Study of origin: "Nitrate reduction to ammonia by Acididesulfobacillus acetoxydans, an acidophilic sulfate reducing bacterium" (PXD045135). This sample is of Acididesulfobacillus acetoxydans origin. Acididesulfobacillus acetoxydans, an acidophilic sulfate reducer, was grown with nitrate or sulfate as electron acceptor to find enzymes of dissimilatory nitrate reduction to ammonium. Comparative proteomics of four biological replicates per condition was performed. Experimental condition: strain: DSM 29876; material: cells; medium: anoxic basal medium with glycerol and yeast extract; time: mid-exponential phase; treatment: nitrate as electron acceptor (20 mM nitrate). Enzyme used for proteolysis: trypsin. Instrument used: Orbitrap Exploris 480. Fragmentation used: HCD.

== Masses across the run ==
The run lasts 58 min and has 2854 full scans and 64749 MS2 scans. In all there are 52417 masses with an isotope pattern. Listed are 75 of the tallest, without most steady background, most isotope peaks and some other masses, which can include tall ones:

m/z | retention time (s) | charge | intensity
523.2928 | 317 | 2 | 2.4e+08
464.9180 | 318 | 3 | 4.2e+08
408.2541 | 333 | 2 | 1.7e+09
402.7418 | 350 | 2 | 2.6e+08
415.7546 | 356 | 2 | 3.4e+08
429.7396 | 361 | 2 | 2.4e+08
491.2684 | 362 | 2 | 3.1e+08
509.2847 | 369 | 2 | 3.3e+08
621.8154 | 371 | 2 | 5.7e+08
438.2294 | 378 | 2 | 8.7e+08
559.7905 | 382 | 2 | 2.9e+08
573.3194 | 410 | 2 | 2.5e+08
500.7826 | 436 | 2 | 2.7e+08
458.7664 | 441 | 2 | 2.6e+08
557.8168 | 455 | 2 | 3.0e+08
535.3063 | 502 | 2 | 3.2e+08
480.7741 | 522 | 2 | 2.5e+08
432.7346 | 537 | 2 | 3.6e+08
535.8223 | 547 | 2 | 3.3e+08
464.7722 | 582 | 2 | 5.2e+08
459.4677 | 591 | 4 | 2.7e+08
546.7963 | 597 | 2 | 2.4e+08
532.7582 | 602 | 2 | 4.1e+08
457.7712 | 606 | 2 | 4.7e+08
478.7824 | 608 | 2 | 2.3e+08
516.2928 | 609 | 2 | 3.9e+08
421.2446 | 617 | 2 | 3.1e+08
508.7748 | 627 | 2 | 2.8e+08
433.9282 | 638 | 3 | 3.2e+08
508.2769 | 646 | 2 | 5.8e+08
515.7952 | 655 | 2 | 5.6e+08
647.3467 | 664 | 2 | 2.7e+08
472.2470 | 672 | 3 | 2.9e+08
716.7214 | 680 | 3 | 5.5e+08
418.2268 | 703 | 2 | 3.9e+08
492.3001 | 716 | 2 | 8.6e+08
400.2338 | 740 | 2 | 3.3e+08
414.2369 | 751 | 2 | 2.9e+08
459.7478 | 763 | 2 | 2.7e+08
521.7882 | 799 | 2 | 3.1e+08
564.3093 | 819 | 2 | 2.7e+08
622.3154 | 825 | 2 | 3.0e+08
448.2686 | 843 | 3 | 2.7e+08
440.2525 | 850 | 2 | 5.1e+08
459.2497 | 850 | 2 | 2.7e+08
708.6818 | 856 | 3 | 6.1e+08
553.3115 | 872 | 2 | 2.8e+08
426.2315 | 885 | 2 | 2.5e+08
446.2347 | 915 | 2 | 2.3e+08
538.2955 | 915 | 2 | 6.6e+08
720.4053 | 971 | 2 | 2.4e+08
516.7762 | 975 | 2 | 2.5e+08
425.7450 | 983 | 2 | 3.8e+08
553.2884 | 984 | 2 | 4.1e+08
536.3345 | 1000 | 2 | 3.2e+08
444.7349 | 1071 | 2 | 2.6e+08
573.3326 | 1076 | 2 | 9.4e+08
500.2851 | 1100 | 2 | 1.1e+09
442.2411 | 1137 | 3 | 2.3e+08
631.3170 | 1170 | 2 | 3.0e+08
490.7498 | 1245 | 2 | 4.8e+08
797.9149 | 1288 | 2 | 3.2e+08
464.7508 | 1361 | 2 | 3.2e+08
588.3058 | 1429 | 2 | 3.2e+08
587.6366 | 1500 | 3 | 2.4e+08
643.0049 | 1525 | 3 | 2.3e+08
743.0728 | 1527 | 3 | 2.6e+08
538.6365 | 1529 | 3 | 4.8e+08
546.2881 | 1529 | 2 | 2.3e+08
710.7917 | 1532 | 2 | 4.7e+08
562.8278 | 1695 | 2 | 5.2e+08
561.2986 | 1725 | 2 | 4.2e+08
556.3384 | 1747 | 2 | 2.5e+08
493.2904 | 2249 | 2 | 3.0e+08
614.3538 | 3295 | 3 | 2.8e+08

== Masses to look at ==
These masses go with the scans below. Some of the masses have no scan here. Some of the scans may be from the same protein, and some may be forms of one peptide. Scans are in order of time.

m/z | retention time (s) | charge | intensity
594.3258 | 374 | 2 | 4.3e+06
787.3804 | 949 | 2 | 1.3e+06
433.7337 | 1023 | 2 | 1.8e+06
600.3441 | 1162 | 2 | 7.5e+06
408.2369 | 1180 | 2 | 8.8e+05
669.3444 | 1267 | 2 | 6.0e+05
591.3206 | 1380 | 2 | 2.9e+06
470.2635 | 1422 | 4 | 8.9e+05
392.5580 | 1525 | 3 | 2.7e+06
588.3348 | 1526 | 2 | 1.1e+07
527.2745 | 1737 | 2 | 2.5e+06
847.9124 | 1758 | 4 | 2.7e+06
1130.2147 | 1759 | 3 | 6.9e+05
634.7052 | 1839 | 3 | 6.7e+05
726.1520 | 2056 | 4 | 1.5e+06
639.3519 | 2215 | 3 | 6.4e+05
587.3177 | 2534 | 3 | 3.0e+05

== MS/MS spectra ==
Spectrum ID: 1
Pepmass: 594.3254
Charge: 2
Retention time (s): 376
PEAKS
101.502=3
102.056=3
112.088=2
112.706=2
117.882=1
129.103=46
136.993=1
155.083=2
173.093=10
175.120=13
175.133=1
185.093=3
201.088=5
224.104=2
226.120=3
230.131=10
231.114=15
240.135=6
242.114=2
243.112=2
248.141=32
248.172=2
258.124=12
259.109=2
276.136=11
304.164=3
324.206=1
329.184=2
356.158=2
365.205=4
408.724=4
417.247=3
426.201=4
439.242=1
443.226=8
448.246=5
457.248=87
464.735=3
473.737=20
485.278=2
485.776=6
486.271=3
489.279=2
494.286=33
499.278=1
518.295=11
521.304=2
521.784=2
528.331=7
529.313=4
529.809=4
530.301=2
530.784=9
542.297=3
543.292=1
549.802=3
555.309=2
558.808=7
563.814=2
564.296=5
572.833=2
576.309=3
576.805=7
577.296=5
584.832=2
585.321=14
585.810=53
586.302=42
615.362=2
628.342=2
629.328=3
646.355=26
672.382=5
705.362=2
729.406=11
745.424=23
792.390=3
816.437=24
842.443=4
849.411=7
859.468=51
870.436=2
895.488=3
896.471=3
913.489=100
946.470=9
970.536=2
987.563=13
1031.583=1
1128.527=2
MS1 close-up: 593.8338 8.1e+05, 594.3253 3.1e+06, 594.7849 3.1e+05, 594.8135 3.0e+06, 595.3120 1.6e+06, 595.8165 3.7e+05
Annotated peaks:
imm E	102.056
imm R-NH3	112.088
a2	173.093
y1	175.120
b2	201.088
y2	304.164
b3	329.184
y3	417.247
b4-NH3	426.201
b4	443.226
y8-H2O 2+	485.278
y8-NH3 2+	485.776
y8 2+	494.286
y4	518.295
b5	542.297
y9-H2O 2+	549.802
y9 2+	558.808
prec-H2O 2+	585.321
prec-NH3 2+	585.810
y5-H2O	628.342
y5-NH3	629.328
y5	646.355
y6	745.424
y7-NH3	842.443
y7	859.468
y8-NH3	970.536
y8	987.563
Possible peptides:
#1 AEKNVQTLER	0.99
Protein: Glycerol operon regulatory protein (DEACI_0108, A0A8S0Y1H7)
Apparently also in the isolation window: QFPSGGSPQKR, charge 2, m/z 594.81; its peaks: b2 276.136, y4 528.331, y5 615.362, y6 672.382, y7 729.406, y8 816.437, y9 913.489

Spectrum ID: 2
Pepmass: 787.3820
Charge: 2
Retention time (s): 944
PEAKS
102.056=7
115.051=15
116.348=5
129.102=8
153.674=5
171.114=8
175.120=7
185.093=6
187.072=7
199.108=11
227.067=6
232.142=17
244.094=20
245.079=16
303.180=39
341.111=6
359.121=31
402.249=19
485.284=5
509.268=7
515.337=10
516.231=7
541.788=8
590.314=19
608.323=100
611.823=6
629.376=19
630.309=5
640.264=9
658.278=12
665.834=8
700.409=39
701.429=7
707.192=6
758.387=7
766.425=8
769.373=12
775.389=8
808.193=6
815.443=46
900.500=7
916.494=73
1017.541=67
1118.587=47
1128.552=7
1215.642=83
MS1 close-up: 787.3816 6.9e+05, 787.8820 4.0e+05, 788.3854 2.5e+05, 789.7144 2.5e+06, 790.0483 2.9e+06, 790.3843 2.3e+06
Annotated peaks:
imm E	102.056
b2	115.051
internal-VA	171.114
y1	175.120
internal-GE	187.072
internal-PT	199.108
internal-ED-H2O	227.067
y2	232.142
b3	244.094
internal-ED	245.079
y3	303.180
b4-H2O	341.111
b4	359.121
y4	402.249
y10 2+	509.268
y5	515.337
internal-PTTTD	516.231
y12 2+	608.323
y6	629.376
b7-H2O	640.264
b7	658.278
y13 2+	665.834
y7	700.409
y8	815.443
y9	916.494
y10	1017.541
y11	1118.587
y12	1215.642
Possible peptides:
#1 GGEDPTTTDANLVAGR	0.99
Protein: Hydantoin utilization protein A (DEACI_1481, A0A8S0W2N5)

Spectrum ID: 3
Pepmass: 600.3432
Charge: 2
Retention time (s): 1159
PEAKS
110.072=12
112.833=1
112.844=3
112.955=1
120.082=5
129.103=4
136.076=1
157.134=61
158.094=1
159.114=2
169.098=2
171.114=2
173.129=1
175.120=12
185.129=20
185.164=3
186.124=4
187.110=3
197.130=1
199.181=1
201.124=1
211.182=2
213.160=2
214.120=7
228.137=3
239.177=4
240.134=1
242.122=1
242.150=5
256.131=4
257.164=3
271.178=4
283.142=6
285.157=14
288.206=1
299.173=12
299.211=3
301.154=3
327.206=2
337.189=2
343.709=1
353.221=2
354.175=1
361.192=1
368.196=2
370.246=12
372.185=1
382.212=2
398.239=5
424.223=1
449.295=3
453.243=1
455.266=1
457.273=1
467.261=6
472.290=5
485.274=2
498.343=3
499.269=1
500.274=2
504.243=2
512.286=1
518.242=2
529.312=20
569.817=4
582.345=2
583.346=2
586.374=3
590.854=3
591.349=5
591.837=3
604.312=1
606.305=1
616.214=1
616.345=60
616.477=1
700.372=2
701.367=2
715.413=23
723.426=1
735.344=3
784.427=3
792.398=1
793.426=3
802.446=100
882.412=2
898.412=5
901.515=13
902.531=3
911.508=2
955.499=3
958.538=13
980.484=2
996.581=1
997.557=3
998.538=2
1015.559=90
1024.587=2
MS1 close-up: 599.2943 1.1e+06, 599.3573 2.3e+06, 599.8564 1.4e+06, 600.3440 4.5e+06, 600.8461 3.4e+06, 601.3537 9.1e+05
Annotated peaks:
a2	157.134
y1-NH3	158.094
internal-VS-CO	159.114
internal-VS-H2O	169.098
internal-IG	171.114
internal-SI-CO	173.129
y1	175.120
b2	185.129
internal-VS	187.110
internal-SI	201.124
internal-GGV	214.120
internal-IGG	228.137
b3	242.150
y2-NH3	271.178
y2	288.206
b4	299.173
internal-GGVS	301.154
internal-IGGV	327.206
a5	370.246
b5	398.239
y4-NH3	455.266
b6-H2O	467.261
y4	472.290
b6	485.274
y5-NH3	512.286
y5	529.312
prec-NH3 2+	591.837
y6	616.345
y7	715.413
y8	802.446
y9	901.515
y10	958.538
y11-H2O	997.557
y11-NH3	998.538
y11	1015.559
Possible peptides:
#1 AIGGVSVSGPSIR	0.99
Protein: Glycerol operon regulatory protein (DEACI_0108, A0A8S0Y1H7)

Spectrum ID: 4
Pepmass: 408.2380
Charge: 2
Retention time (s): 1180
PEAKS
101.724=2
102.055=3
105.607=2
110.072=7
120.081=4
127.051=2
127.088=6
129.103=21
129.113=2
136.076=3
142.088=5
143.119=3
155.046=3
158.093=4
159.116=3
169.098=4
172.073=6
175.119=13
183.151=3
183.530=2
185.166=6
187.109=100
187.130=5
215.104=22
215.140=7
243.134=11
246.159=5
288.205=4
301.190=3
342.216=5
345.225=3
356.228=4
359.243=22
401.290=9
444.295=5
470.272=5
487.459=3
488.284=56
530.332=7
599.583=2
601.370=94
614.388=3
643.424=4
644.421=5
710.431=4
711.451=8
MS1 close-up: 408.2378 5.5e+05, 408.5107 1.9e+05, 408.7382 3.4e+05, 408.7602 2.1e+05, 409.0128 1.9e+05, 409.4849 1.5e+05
Annotated peaks:
imm E	102.055
imm R	129.113
y1-NH3	158.093
y1	175.119
a2	187.109
b2	215.104
internal-LE-CO	215.140
internal-LE	243.134
y2	246.159
y5 2+	301.190
y3-NH3	342.216
y3	359.243
y4-H2O	470.272
y4	488.284
y5	601.370
Possible peptides:
#1 DVLEIAR	0.99
Protein: Hydantoin utilization protein A (DEACI_1481, A0A8S0W2N5)

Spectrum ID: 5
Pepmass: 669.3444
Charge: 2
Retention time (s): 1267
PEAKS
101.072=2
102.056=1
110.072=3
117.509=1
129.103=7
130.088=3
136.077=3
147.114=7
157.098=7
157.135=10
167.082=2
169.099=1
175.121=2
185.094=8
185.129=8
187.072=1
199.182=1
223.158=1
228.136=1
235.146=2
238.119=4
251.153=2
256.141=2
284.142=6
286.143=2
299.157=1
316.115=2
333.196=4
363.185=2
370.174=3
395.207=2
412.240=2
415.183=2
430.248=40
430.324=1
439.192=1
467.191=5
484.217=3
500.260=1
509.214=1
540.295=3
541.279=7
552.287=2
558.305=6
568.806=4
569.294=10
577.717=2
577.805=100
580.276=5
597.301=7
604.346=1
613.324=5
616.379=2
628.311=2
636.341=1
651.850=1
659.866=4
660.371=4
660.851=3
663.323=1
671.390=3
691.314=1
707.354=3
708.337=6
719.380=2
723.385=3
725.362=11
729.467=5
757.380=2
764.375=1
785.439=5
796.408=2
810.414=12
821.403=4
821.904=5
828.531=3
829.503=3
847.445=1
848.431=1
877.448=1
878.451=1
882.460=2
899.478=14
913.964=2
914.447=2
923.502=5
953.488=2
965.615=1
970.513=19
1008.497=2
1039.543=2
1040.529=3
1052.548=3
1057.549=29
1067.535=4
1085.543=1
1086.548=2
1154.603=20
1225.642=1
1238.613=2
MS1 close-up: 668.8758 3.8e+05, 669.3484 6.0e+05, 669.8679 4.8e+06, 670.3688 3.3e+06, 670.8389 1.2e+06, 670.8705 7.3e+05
Annotated peaks:
imm Q	101.072
imm E	102.056
a2	129.103
imm Y	136.077
b2	157.098
y1	175.121
b3	286.143
y3	395.207
b4	415.183
b6-H2O	597.301
y5	636.341
y6	723.385
y7	810.414
y8	923.502
y9	1052.548
y11	1238.613
Possible peptides:
#1 VGEEISSQLGYR	0.90
Protein: Glycerol operon regulatory protein (DEACI_0108, A0A8S0Y1H7)
Apparently also in the isolation window: LAPSANNIQPWK, charge 2, m/z 669.87; its peaks: y1 147.114, b2 185.129, y2 333.196, y3 430.248, y4 558.305, y5 671.390, y6 785.439, y7 899.478, y8 970.513, y9 1057.549, y10 1154.603, y11 1225.642

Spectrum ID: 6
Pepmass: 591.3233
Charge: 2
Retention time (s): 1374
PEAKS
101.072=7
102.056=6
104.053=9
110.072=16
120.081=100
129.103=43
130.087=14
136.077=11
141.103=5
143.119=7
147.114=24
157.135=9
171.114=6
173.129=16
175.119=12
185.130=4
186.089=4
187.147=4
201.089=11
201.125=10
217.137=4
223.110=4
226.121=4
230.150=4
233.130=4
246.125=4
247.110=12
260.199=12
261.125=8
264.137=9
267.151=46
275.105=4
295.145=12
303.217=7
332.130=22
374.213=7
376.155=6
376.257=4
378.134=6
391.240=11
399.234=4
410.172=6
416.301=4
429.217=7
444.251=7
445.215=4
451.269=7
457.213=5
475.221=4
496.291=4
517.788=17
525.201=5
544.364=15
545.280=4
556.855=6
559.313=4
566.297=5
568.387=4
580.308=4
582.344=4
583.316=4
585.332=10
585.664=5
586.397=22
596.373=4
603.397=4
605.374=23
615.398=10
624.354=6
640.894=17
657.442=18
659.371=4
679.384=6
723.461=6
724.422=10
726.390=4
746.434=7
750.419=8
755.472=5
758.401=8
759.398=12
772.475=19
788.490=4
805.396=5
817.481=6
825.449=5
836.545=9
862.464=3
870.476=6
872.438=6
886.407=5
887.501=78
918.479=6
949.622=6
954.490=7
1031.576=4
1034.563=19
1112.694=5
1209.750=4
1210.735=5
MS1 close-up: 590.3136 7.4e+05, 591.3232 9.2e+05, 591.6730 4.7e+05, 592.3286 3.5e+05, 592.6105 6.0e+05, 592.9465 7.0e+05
Annotated peaks:
imm Q	101.072
imm F	120.081
y1-H2O	129.103
y1-NH3	130.087
y1	147.114
a2	267.151
b2	295.145
y2	303.217
internal-FDD	378.134
b3	410.172
y3	416.301
y7 2+	444.251
y8 2+	517.788
b4	525.201
y4	544.364
y5	657.442
y6	772.475
y7-NH3	870.476
y7	887.501
y8	1034.563
Possible peptides:
#1 FFDDLQIRK	0.99
Protein: Glycerol operon regulatory protein (DEACI_0108, A0A8S0Y1H7)
Apparently also in the isolation window: QYTVAPYLIHPLTKK, charge 3, m/z 591.35; its peaks: y3 376.257, y5 586.397, y7 836.545, y8 949.622, y9 1112.694, y10 1209.750

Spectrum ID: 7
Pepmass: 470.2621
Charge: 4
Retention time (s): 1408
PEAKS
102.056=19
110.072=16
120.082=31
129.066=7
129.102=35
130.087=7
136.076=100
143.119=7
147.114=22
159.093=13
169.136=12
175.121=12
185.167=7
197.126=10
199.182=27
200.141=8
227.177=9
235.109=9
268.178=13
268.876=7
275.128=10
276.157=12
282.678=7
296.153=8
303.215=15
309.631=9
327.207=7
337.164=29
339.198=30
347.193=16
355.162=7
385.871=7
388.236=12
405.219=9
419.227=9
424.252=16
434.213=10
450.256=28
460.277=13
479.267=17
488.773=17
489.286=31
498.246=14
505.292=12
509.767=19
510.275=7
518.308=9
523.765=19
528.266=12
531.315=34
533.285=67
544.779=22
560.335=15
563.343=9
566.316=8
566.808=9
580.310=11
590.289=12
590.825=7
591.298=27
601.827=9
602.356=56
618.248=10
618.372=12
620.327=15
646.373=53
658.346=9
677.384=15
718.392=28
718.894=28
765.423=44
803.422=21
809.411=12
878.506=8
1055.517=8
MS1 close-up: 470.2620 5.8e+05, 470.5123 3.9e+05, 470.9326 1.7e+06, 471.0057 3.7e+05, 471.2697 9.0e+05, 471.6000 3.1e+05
Annotated peaks:
imm E	102.056
imm H	110.072
b2-NH3 2+	120.082
imm W	159.093
y1	175.121
b3 2+	197.126
y2	303.215
b6 2+	339.198
b8 2+	424.252
b4	450.256
b9 2+	488.773
y9 2+	544.779
y4	560.335
b5	563.343
y11 2+	658.346
b6	677.384
y6	803.422
Possible peptides:
#1 RVHGINLGEVNEAWKR	0.99
Protein: Hydantoin utilization protein A (DEACI_1481, A0A8S0W2N5)
Apparently also in the isolation window: GHAAPVLYAALAEK, charge 3, m/z 470.93; its peaks: y1 147.114, y2 276.157, b4 337.164, y3 347.193, y4 460.277, y5 531.315, b6 533.285, y6 602.356, b7 646.373, y7 765.423, y8 878.506

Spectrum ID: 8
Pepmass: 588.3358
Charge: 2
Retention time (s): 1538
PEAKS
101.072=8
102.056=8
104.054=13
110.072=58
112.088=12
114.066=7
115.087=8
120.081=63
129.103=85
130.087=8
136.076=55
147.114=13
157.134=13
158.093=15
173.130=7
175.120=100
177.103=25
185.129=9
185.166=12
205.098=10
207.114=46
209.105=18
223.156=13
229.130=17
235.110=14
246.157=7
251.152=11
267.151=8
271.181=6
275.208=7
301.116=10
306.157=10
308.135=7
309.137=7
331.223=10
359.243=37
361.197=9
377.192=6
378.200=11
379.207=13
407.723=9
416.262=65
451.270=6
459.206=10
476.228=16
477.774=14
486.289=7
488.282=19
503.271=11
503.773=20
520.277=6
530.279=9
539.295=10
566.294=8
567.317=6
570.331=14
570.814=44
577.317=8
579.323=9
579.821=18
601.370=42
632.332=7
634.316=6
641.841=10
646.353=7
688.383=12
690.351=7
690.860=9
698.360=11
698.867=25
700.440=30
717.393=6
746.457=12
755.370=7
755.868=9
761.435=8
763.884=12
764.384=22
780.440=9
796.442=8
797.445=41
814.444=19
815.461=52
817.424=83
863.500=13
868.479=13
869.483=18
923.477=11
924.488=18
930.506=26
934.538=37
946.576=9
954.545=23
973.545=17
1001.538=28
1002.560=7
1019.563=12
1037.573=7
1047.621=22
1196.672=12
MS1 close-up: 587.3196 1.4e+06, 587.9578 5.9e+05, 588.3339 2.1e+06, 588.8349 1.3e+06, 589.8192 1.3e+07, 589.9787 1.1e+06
Relative to scan 4, the neutral mass is about 360.20 Da heavier. Recurring here: that scan's y1, y2, y3, y4 and y5.
Annotated peaks:
imm E	102.056
imm R-NH3	112.088
imm F	120.081
y1-NH3	158.093
y1	175.120
a2	177.103
b2	205.098
y2-NH3	229.130
y2	246.157
y3	359.243
b3	361.197
b4-NH3	459.206
b4	476.228
y8-NH3 2+	477.774
y8 2+	486.289
y4	488.282
prec-H2O 2+	579.323
prec-NH3 2+	579.821
y5	601.370
b6	688.383
y6	700.440
y7-H2O	797.445
y7	815.461
b7	817.424
b8	930.506
y8-NH3	954.545
a9	973.545
b9	1001.538
Possible peptides:
#1 GFRDVLEIAR	0.99
Protein: Hydantoin utilization protein A (DEACI_1481, A0A8S0W2N5)

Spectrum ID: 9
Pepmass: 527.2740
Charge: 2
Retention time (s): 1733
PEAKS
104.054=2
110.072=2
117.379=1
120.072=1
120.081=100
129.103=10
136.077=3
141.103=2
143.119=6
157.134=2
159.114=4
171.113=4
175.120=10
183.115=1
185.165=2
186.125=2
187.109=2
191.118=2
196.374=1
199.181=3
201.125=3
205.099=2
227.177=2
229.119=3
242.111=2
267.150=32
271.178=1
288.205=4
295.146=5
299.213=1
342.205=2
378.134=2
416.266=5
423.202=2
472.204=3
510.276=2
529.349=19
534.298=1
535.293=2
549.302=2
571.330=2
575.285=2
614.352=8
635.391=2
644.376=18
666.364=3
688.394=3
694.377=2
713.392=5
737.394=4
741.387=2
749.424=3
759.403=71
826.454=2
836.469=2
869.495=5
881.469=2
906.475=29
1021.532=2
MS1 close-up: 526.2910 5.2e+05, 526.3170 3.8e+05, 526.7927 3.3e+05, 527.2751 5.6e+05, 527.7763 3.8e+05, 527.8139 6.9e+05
Compared with scan 6, the neutral mass is about 128.10 Da lighter. The peaks in common include scan 6's b2. Moved by the same mass: scan 6's y2 to 175.120 (y1 here), y3 to 288.205 (y2 here), y4 to 416.266 (y3 here), y5 to 529.349 (y4 here), y6 to 644.376 (y5 here).
Annotated peaks:
imm F	120.081
y1	175.120
internal-DL-CO	201.125
internal-DL	229.119
a2	267.150
y2-NH3	271.178
y2	288.205
b2	295.146
internal-FDD	378.134
y3	416.266
internal-DDLQ	472.204
y4	529.349
y5	644.376
y6-H2O	741.387
y6	759.403
y7	906.475
Possible peptides:
#1 FFDDLQIR	0.99
Protein: Glycerol operon regulatory protein (DEACI_0108, A0A8S0Y1H7)

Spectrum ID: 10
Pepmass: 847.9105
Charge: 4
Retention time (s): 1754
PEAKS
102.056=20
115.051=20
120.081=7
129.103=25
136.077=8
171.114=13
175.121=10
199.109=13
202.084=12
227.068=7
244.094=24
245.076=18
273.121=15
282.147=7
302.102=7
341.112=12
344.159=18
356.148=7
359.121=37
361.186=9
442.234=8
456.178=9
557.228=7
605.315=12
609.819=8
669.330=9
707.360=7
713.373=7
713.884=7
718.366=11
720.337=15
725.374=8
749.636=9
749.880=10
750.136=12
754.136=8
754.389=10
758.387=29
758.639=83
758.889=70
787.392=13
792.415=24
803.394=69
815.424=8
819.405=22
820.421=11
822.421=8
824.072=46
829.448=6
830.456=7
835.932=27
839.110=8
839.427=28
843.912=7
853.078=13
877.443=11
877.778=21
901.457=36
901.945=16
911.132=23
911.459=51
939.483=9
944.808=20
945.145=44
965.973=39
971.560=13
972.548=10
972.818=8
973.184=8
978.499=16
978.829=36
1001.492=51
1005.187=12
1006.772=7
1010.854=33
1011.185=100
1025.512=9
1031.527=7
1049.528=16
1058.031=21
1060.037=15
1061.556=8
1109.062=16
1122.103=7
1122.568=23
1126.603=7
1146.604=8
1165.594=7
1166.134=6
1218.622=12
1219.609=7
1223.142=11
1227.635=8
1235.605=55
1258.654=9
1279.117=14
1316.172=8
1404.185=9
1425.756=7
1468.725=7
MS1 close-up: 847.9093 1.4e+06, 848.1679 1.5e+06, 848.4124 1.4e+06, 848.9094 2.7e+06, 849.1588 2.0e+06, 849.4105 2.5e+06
Against scan 2, this peptide measures about 1814.86 Da heavier. Recurring here: scan 2's b2, b3, b4 and y1.
Annotated peaks:
imm E	102.056
b2	115.051
imm F	120.081
y1	175.121
b3	244.094
internal-GED	302.102
b4-H2O	341.112
b4	359.121
b5	456.178
b6	557.228
y5	605.315
y11 2+	669.330
y6	720.337
y14 2+	803.394
y22 3+	815.424
y7	819.405
y23 3+	839.110
y24 3+	877.443
y24 3+ 13C	877.778
y25 3+	911.132
y25 3+ 13C	911.459
y26 3+	944.808
y26 3+ 13C	945.145
y27 3+	978.499
y27 3+ 13C	978.829
y28 3+	1010.854
y28 3+ 13C	1011.185
y9	1061.556
y20 2+	1109.062
y21 2+	1165.594
Possible peptides:
#1 GGEDPTTTDANLVAGRLDPGNFENKVDMEAVR	0.99
Protein: Hydantoin utilization protein A (DEACI_1481, A0A8S0W2N5)

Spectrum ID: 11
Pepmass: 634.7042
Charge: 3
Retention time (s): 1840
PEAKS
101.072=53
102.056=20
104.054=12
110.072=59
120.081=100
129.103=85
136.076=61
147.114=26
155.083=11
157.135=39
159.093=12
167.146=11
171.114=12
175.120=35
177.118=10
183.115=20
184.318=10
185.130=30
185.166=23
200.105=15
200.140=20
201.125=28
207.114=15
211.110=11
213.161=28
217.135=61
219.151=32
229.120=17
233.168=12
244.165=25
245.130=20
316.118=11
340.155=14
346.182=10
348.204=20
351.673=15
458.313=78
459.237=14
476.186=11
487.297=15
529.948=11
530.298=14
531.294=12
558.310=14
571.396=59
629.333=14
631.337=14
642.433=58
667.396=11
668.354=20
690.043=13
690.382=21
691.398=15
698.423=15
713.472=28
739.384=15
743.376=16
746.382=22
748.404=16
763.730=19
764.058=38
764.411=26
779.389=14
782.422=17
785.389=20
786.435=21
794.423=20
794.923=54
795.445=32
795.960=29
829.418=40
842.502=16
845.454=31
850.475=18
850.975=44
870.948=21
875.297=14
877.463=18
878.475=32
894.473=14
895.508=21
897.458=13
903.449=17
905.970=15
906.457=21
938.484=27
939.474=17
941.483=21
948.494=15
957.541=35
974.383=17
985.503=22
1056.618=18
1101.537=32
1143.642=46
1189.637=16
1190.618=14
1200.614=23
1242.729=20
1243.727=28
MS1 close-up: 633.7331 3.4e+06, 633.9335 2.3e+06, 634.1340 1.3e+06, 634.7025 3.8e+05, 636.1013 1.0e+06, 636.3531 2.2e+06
Annotated peaks:
imm Q	101.072
imm E	102.056
imm H	110.072
a2	157.135
y1	175.120
b2	185.130
internal-DEA	316.118
internal-PLH	348.204
y4	458.313
y5	571.396
y6	642.433
y13 2+	690.382
y7	713.472
y8	842.502
y16-H2O 2+	850.475
y16-NH3 2+	850.975
y9	957.541
y10	1056.618
y11	1143.642
b11	1189.637
y12	1242.729
y12 13C	1243.727
Possible peptides:
#1 IAQPLHVSVDEAALGIIR	0.99
Protein: Hydantoin utilization protein A (DEACI_1481, A0A8S0W2N5)

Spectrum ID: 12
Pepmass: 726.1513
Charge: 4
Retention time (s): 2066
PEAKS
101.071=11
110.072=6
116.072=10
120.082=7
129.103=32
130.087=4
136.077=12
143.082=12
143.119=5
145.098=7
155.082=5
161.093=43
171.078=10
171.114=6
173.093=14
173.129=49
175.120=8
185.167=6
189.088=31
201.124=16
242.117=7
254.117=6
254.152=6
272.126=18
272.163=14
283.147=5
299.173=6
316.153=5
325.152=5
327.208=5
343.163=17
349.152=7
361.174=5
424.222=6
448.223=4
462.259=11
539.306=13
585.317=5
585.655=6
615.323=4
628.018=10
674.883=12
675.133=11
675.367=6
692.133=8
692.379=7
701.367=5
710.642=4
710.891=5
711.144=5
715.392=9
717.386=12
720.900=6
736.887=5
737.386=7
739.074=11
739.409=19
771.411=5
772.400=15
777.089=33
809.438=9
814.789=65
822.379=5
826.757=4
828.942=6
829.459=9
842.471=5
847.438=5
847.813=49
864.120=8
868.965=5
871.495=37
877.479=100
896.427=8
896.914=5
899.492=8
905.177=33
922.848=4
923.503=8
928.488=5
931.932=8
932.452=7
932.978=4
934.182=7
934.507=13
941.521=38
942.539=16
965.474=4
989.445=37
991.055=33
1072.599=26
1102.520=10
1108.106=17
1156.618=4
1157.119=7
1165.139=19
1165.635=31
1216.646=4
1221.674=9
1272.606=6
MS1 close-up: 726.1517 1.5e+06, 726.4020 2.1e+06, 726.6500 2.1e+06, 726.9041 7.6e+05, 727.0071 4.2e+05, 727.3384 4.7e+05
Annotated peaks:
imm H	110.072
imm Y	136.077
internal-AA	143.082
internal-AV-CO	143.119
internal-TA-CO	145.098
internal-TA-H2O	155.082
a2	161.093
b2-H2O	171.078
internal-AV	171.114
internal-TA	173.093
y1	175.120
b2	189.088
internal-TAV-H2O	254.152
b3-H2O	272.126
internal-TAV	272.163
internal-LNA	299.173
b4-H2O	343.163
internal-NAY	349.152
b4	361.174
internal-NAYV	448.223
y7 2+	462.259
y4	539.306
y15 3+	585.317
y15 3+ 13C	585.655
y16 3+	628.018
y11 2+	701.367
y12 2+	736.887
y12 2+ 13C	737.386
y19 3+	739.074
y19 3+ 13C	739.409
y13 2+	772.400
y20 3+	777.089
y21 3+	814.789
y14 2+	828.942
y22 3+	847.813
y15-NH3 2+	868.965
y23 3+	871.495
y15 2+	877.479
y24 3+	905.177
y25 3+	934.182
y16 2+	941.521
y17 2+	991.055
y18 2+	1072.599
y19 2+	1108.106
y20-NH3 2+	1156.618
y20-NH3 2+ 13C	1157.119
y20 2+	1165.139
y20 2+ 13C	1165.635
y21 2+	1221.674
Possible peptides:
#1 TSTAVLNAYVKPIAASYIDRLDNHLR	0.99
Protein: Hydantoin utilization protein A (DEACI_1481, A0A8S0W2N5)

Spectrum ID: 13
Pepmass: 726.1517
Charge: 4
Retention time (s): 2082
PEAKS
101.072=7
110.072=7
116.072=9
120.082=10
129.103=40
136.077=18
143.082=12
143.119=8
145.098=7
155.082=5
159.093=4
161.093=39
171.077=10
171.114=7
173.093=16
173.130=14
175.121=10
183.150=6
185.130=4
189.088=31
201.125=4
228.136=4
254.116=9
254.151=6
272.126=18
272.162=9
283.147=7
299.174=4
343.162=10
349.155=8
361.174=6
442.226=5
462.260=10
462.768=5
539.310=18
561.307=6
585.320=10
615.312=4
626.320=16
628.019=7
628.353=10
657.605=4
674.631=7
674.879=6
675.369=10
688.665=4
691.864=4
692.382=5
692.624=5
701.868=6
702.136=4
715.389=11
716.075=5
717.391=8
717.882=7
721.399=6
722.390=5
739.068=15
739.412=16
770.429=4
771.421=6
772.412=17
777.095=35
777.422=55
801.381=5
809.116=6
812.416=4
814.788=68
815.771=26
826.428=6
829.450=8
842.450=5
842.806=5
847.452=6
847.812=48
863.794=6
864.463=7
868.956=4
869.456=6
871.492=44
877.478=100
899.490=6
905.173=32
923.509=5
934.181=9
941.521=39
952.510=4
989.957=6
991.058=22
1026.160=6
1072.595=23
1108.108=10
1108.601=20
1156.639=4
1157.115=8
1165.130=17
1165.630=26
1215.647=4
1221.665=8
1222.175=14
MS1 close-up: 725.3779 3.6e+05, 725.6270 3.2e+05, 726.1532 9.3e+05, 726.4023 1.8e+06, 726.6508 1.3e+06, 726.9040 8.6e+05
Same precursor as scan 12 and at about the same time. Recurring here: scan 12's y20 2+, y20 3+, y21 2+, y21 3+, y22 3+, y23 3+, y24 3+ and y25 3+.
Annotated peaks:
imm H	110.072
imm Y	136.077
internal-AA	143.082
internal-AV-CO	143.119
internal-TA-CO	145.098
internal-TA-H2O	155.082
a2	161.093
b2-H2O	171.077
internal-AV	171.114
internal-TA	173.093
y1	175.121
internal-IA	185.130
b2	189.088
internal-LN	228.136
internal-TAV-H2O	254.151
b3-H2O	272.126
internal-TAV	272.162
internal-LNA	299.174
b4-H2O	343.162
internal-NAY	349.155
b4	361.174
b5-H2O	442.226
y7 2+	462.260
y4	539.310
y15 3+	585.320
y16 3+	628.019
y16 3+ 13C	628.353
y18 3+	715.389
y19 3+	739.068
y13 2+	772.412
y20 3+	777.095
y20 3+ 13C	777.422
y21 3+	814.788
b23 3+	826.428
y22 3+	847.812
y15-NH3 2+	868.956
y15-NH3 2+ 13C	869.456
y23 3+	871.492
y15 2+	877.478
y24 3+	905.173
y7	923.509
y25 3+	934.181
y16 2+	941.521
y17 2+	991.058
y18 2+	1072.595
y19 2+	1108.108
y19 2+ 13C	1108.601
y20-NH3 2+	1156.639
y20 2+	1165.130
y20 2+ 13C	1165.630
y21 2+	1221.665
y21 2+ 13C	1222.175
Possible peptides:
#1 TSTAVLNAYVKPIAASYIDRLDNHLR	0.99
Protein: Hydantoin utilization protein A (DEACI_1481, A0A8S0W2N5)

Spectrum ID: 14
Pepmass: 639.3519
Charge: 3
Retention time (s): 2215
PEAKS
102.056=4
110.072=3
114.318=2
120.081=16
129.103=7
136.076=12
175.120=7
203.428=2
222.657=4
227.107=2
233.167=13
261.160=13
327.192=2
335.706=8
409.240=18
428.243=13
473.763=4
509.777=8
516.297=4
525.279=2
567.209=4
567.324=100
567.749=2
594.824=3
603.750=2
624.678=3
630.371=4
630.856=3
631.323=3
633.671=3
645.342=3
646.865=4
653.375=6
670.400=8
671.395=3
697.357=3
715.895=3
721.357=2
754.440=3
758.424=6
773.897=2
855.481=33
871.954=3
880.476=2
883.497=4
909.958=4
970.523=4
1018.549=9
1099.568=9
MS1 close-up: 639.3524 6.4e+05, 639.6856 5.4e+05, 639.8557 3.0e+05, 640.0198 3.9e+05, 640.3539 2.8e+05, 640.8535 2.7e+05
Annotated peaks:
imm E	102.056
imm F	120.081
y1	175.120
y3 2+	222.657
y5-NH3 2+	327.192
y5 2+	335.706
y6 2+	409.240
y7 2+	473.763
y13 3+	567.324
y9 2+	594.824
prec-NH3 3+	633.671
y5-NH3	653.375
y5	670.400
y11 2+	715.895
b8	970.523
b9	1099.568
Possible peptides:
#1 TDIRELLEEFPEIRR	0.99
Protein: Glycerol operon regulatory protein (DEACI_0108, A0A8S0Y1H7)

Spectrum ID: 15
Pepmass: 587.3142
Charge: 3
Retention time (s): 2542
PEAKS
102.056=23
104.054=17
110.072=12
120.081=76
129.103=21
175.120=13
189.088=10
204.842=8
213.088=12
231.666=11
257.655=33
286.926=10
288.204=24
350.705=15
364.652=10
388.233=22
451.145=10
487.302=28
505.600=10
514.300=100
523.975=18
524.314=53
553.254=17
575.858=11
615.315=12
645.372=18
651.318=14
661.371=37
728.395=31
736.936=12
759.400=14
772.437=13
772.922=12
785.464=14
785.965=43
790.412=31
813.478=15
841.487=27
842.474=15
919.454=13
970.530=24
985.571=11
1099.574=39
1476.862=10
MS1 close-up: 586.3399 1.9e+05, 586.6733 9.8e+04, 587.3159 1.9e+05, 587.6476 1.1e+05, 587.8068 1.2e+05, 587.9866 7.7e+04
Relative to scan 14, this peptide measures about 156.11 Da lighter. Shared peaks include that scan's b8, b9 and y1. Shifted by that mass, divided by the ion's charge: scan 14's y5 to 514.300 (y4 here), y5 2+ to 257.655 (y4 2+ here).
Annotated peaks:
imm E	102.056
imm F	120.081
y1	175.120
a2	189.088
y4 2+	257.655
y2	288.204
y4	514.300
b5	615.315
y5	661.371
b6	728.395
y12 2+	772.437
y6	790.412
b7	841.487
y7	919.454
b8	970.530
b9	1099.574
Possible peptides:
#1 TDIRELLEEFPEIR	0.99
Protein: Glycerol operon regulatory protein (DEACI_0108, A0A8S0Y1H7)

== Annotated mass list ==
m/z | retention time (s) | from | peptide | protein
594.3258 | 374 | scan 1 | AEKNVQTLER | Glycerol operon regulatory protein (A0A8S0Y1H7)
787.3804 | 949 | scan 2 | GGEDPTTTDANLVAGR | Hydantoin utilization protein A (A0A8S0W2N5)
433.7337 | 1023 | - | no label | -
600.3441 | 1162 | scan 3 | AIGGVSVSGPSIR | Glycerol operon regulatory protein (A0A8S0Y1H7)
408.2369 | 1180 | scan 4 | DVLEIAR | Hydantoin utilization protein A (A0A8S0W2N5)
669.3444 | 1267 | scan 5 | VGEEISSQLGYR | Glycerol operon regulatory protein (A0A8S0Y1H7)
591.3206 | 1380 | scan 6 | FFDDLQIRK | Glycerol operon regulatory protein (A0A8S0Y1H7)
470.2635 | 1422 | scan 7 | RVHGINLGEVNEAWKR | Hydantoin utilization protein A (A0A8S0W2N5)
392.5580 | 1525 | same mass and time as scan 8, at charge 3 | GFRDVLEIAR | Hydantoin utilization protein A (A0A8S0W2N5)
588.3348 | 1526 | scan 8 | GFRDVLEIAR | Hydantoin utilization protein A (A0A8S0W2N5)
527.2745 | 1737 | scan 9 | FFDDLQIR | Glycerol operon regulatory protein (A0A8S0Y1H7)
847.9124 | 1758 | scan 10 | GGEDPTTTDANLVAGRLDPGNFENKVDMEAVR | Hydantoin utilization protein A (A0A8S0W2N5)
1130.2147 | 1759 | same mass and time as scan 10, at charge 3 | GGEDPTTTDANLVAGRLDPGNFENKVDMEAVR | Hydantoin utilization protein A (A0A8S0W2N5)
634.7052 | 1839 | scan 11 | IAQPLHVSVDEAALGIIR | Hydantoin utilization protein A (A0A8S0W2N5)
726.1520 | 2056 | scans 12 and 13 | TSTAVLNAYVKPIAASYIDRLDNHLR | Hydantoin utilization protein A (A0A8S0W2N5)
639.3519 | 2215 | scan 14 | TDIRELLEEFPEIRR | Glycerol operon regulatory protein (A0A8S0Y1H7)
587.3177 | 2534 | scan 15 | TDIRELLEEFPEIR | Glycerol operon regulatory protein (A0A8S0Y1H7)

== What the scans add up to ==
- Scans 1, 3, 5, 6, 9, 14 and 15: 7 peptides of Glycerol operon regulatory protein (DEACI_0108, A0A8S0Y1H7). These scans cover residues 2-11, 77-85, 172-186, 214-226 and 242-253 of its 254 residues.
- Scans 2, 4, 7, 8, 10, 11, 12 and 13: 7 peptides of Hydantoin utilization protein A (DEACI_1481, A0A8S0W2N5). These scans cover residues 82-91, 197-222, 360-391, 398-415 and 494-509 of its 680 residues.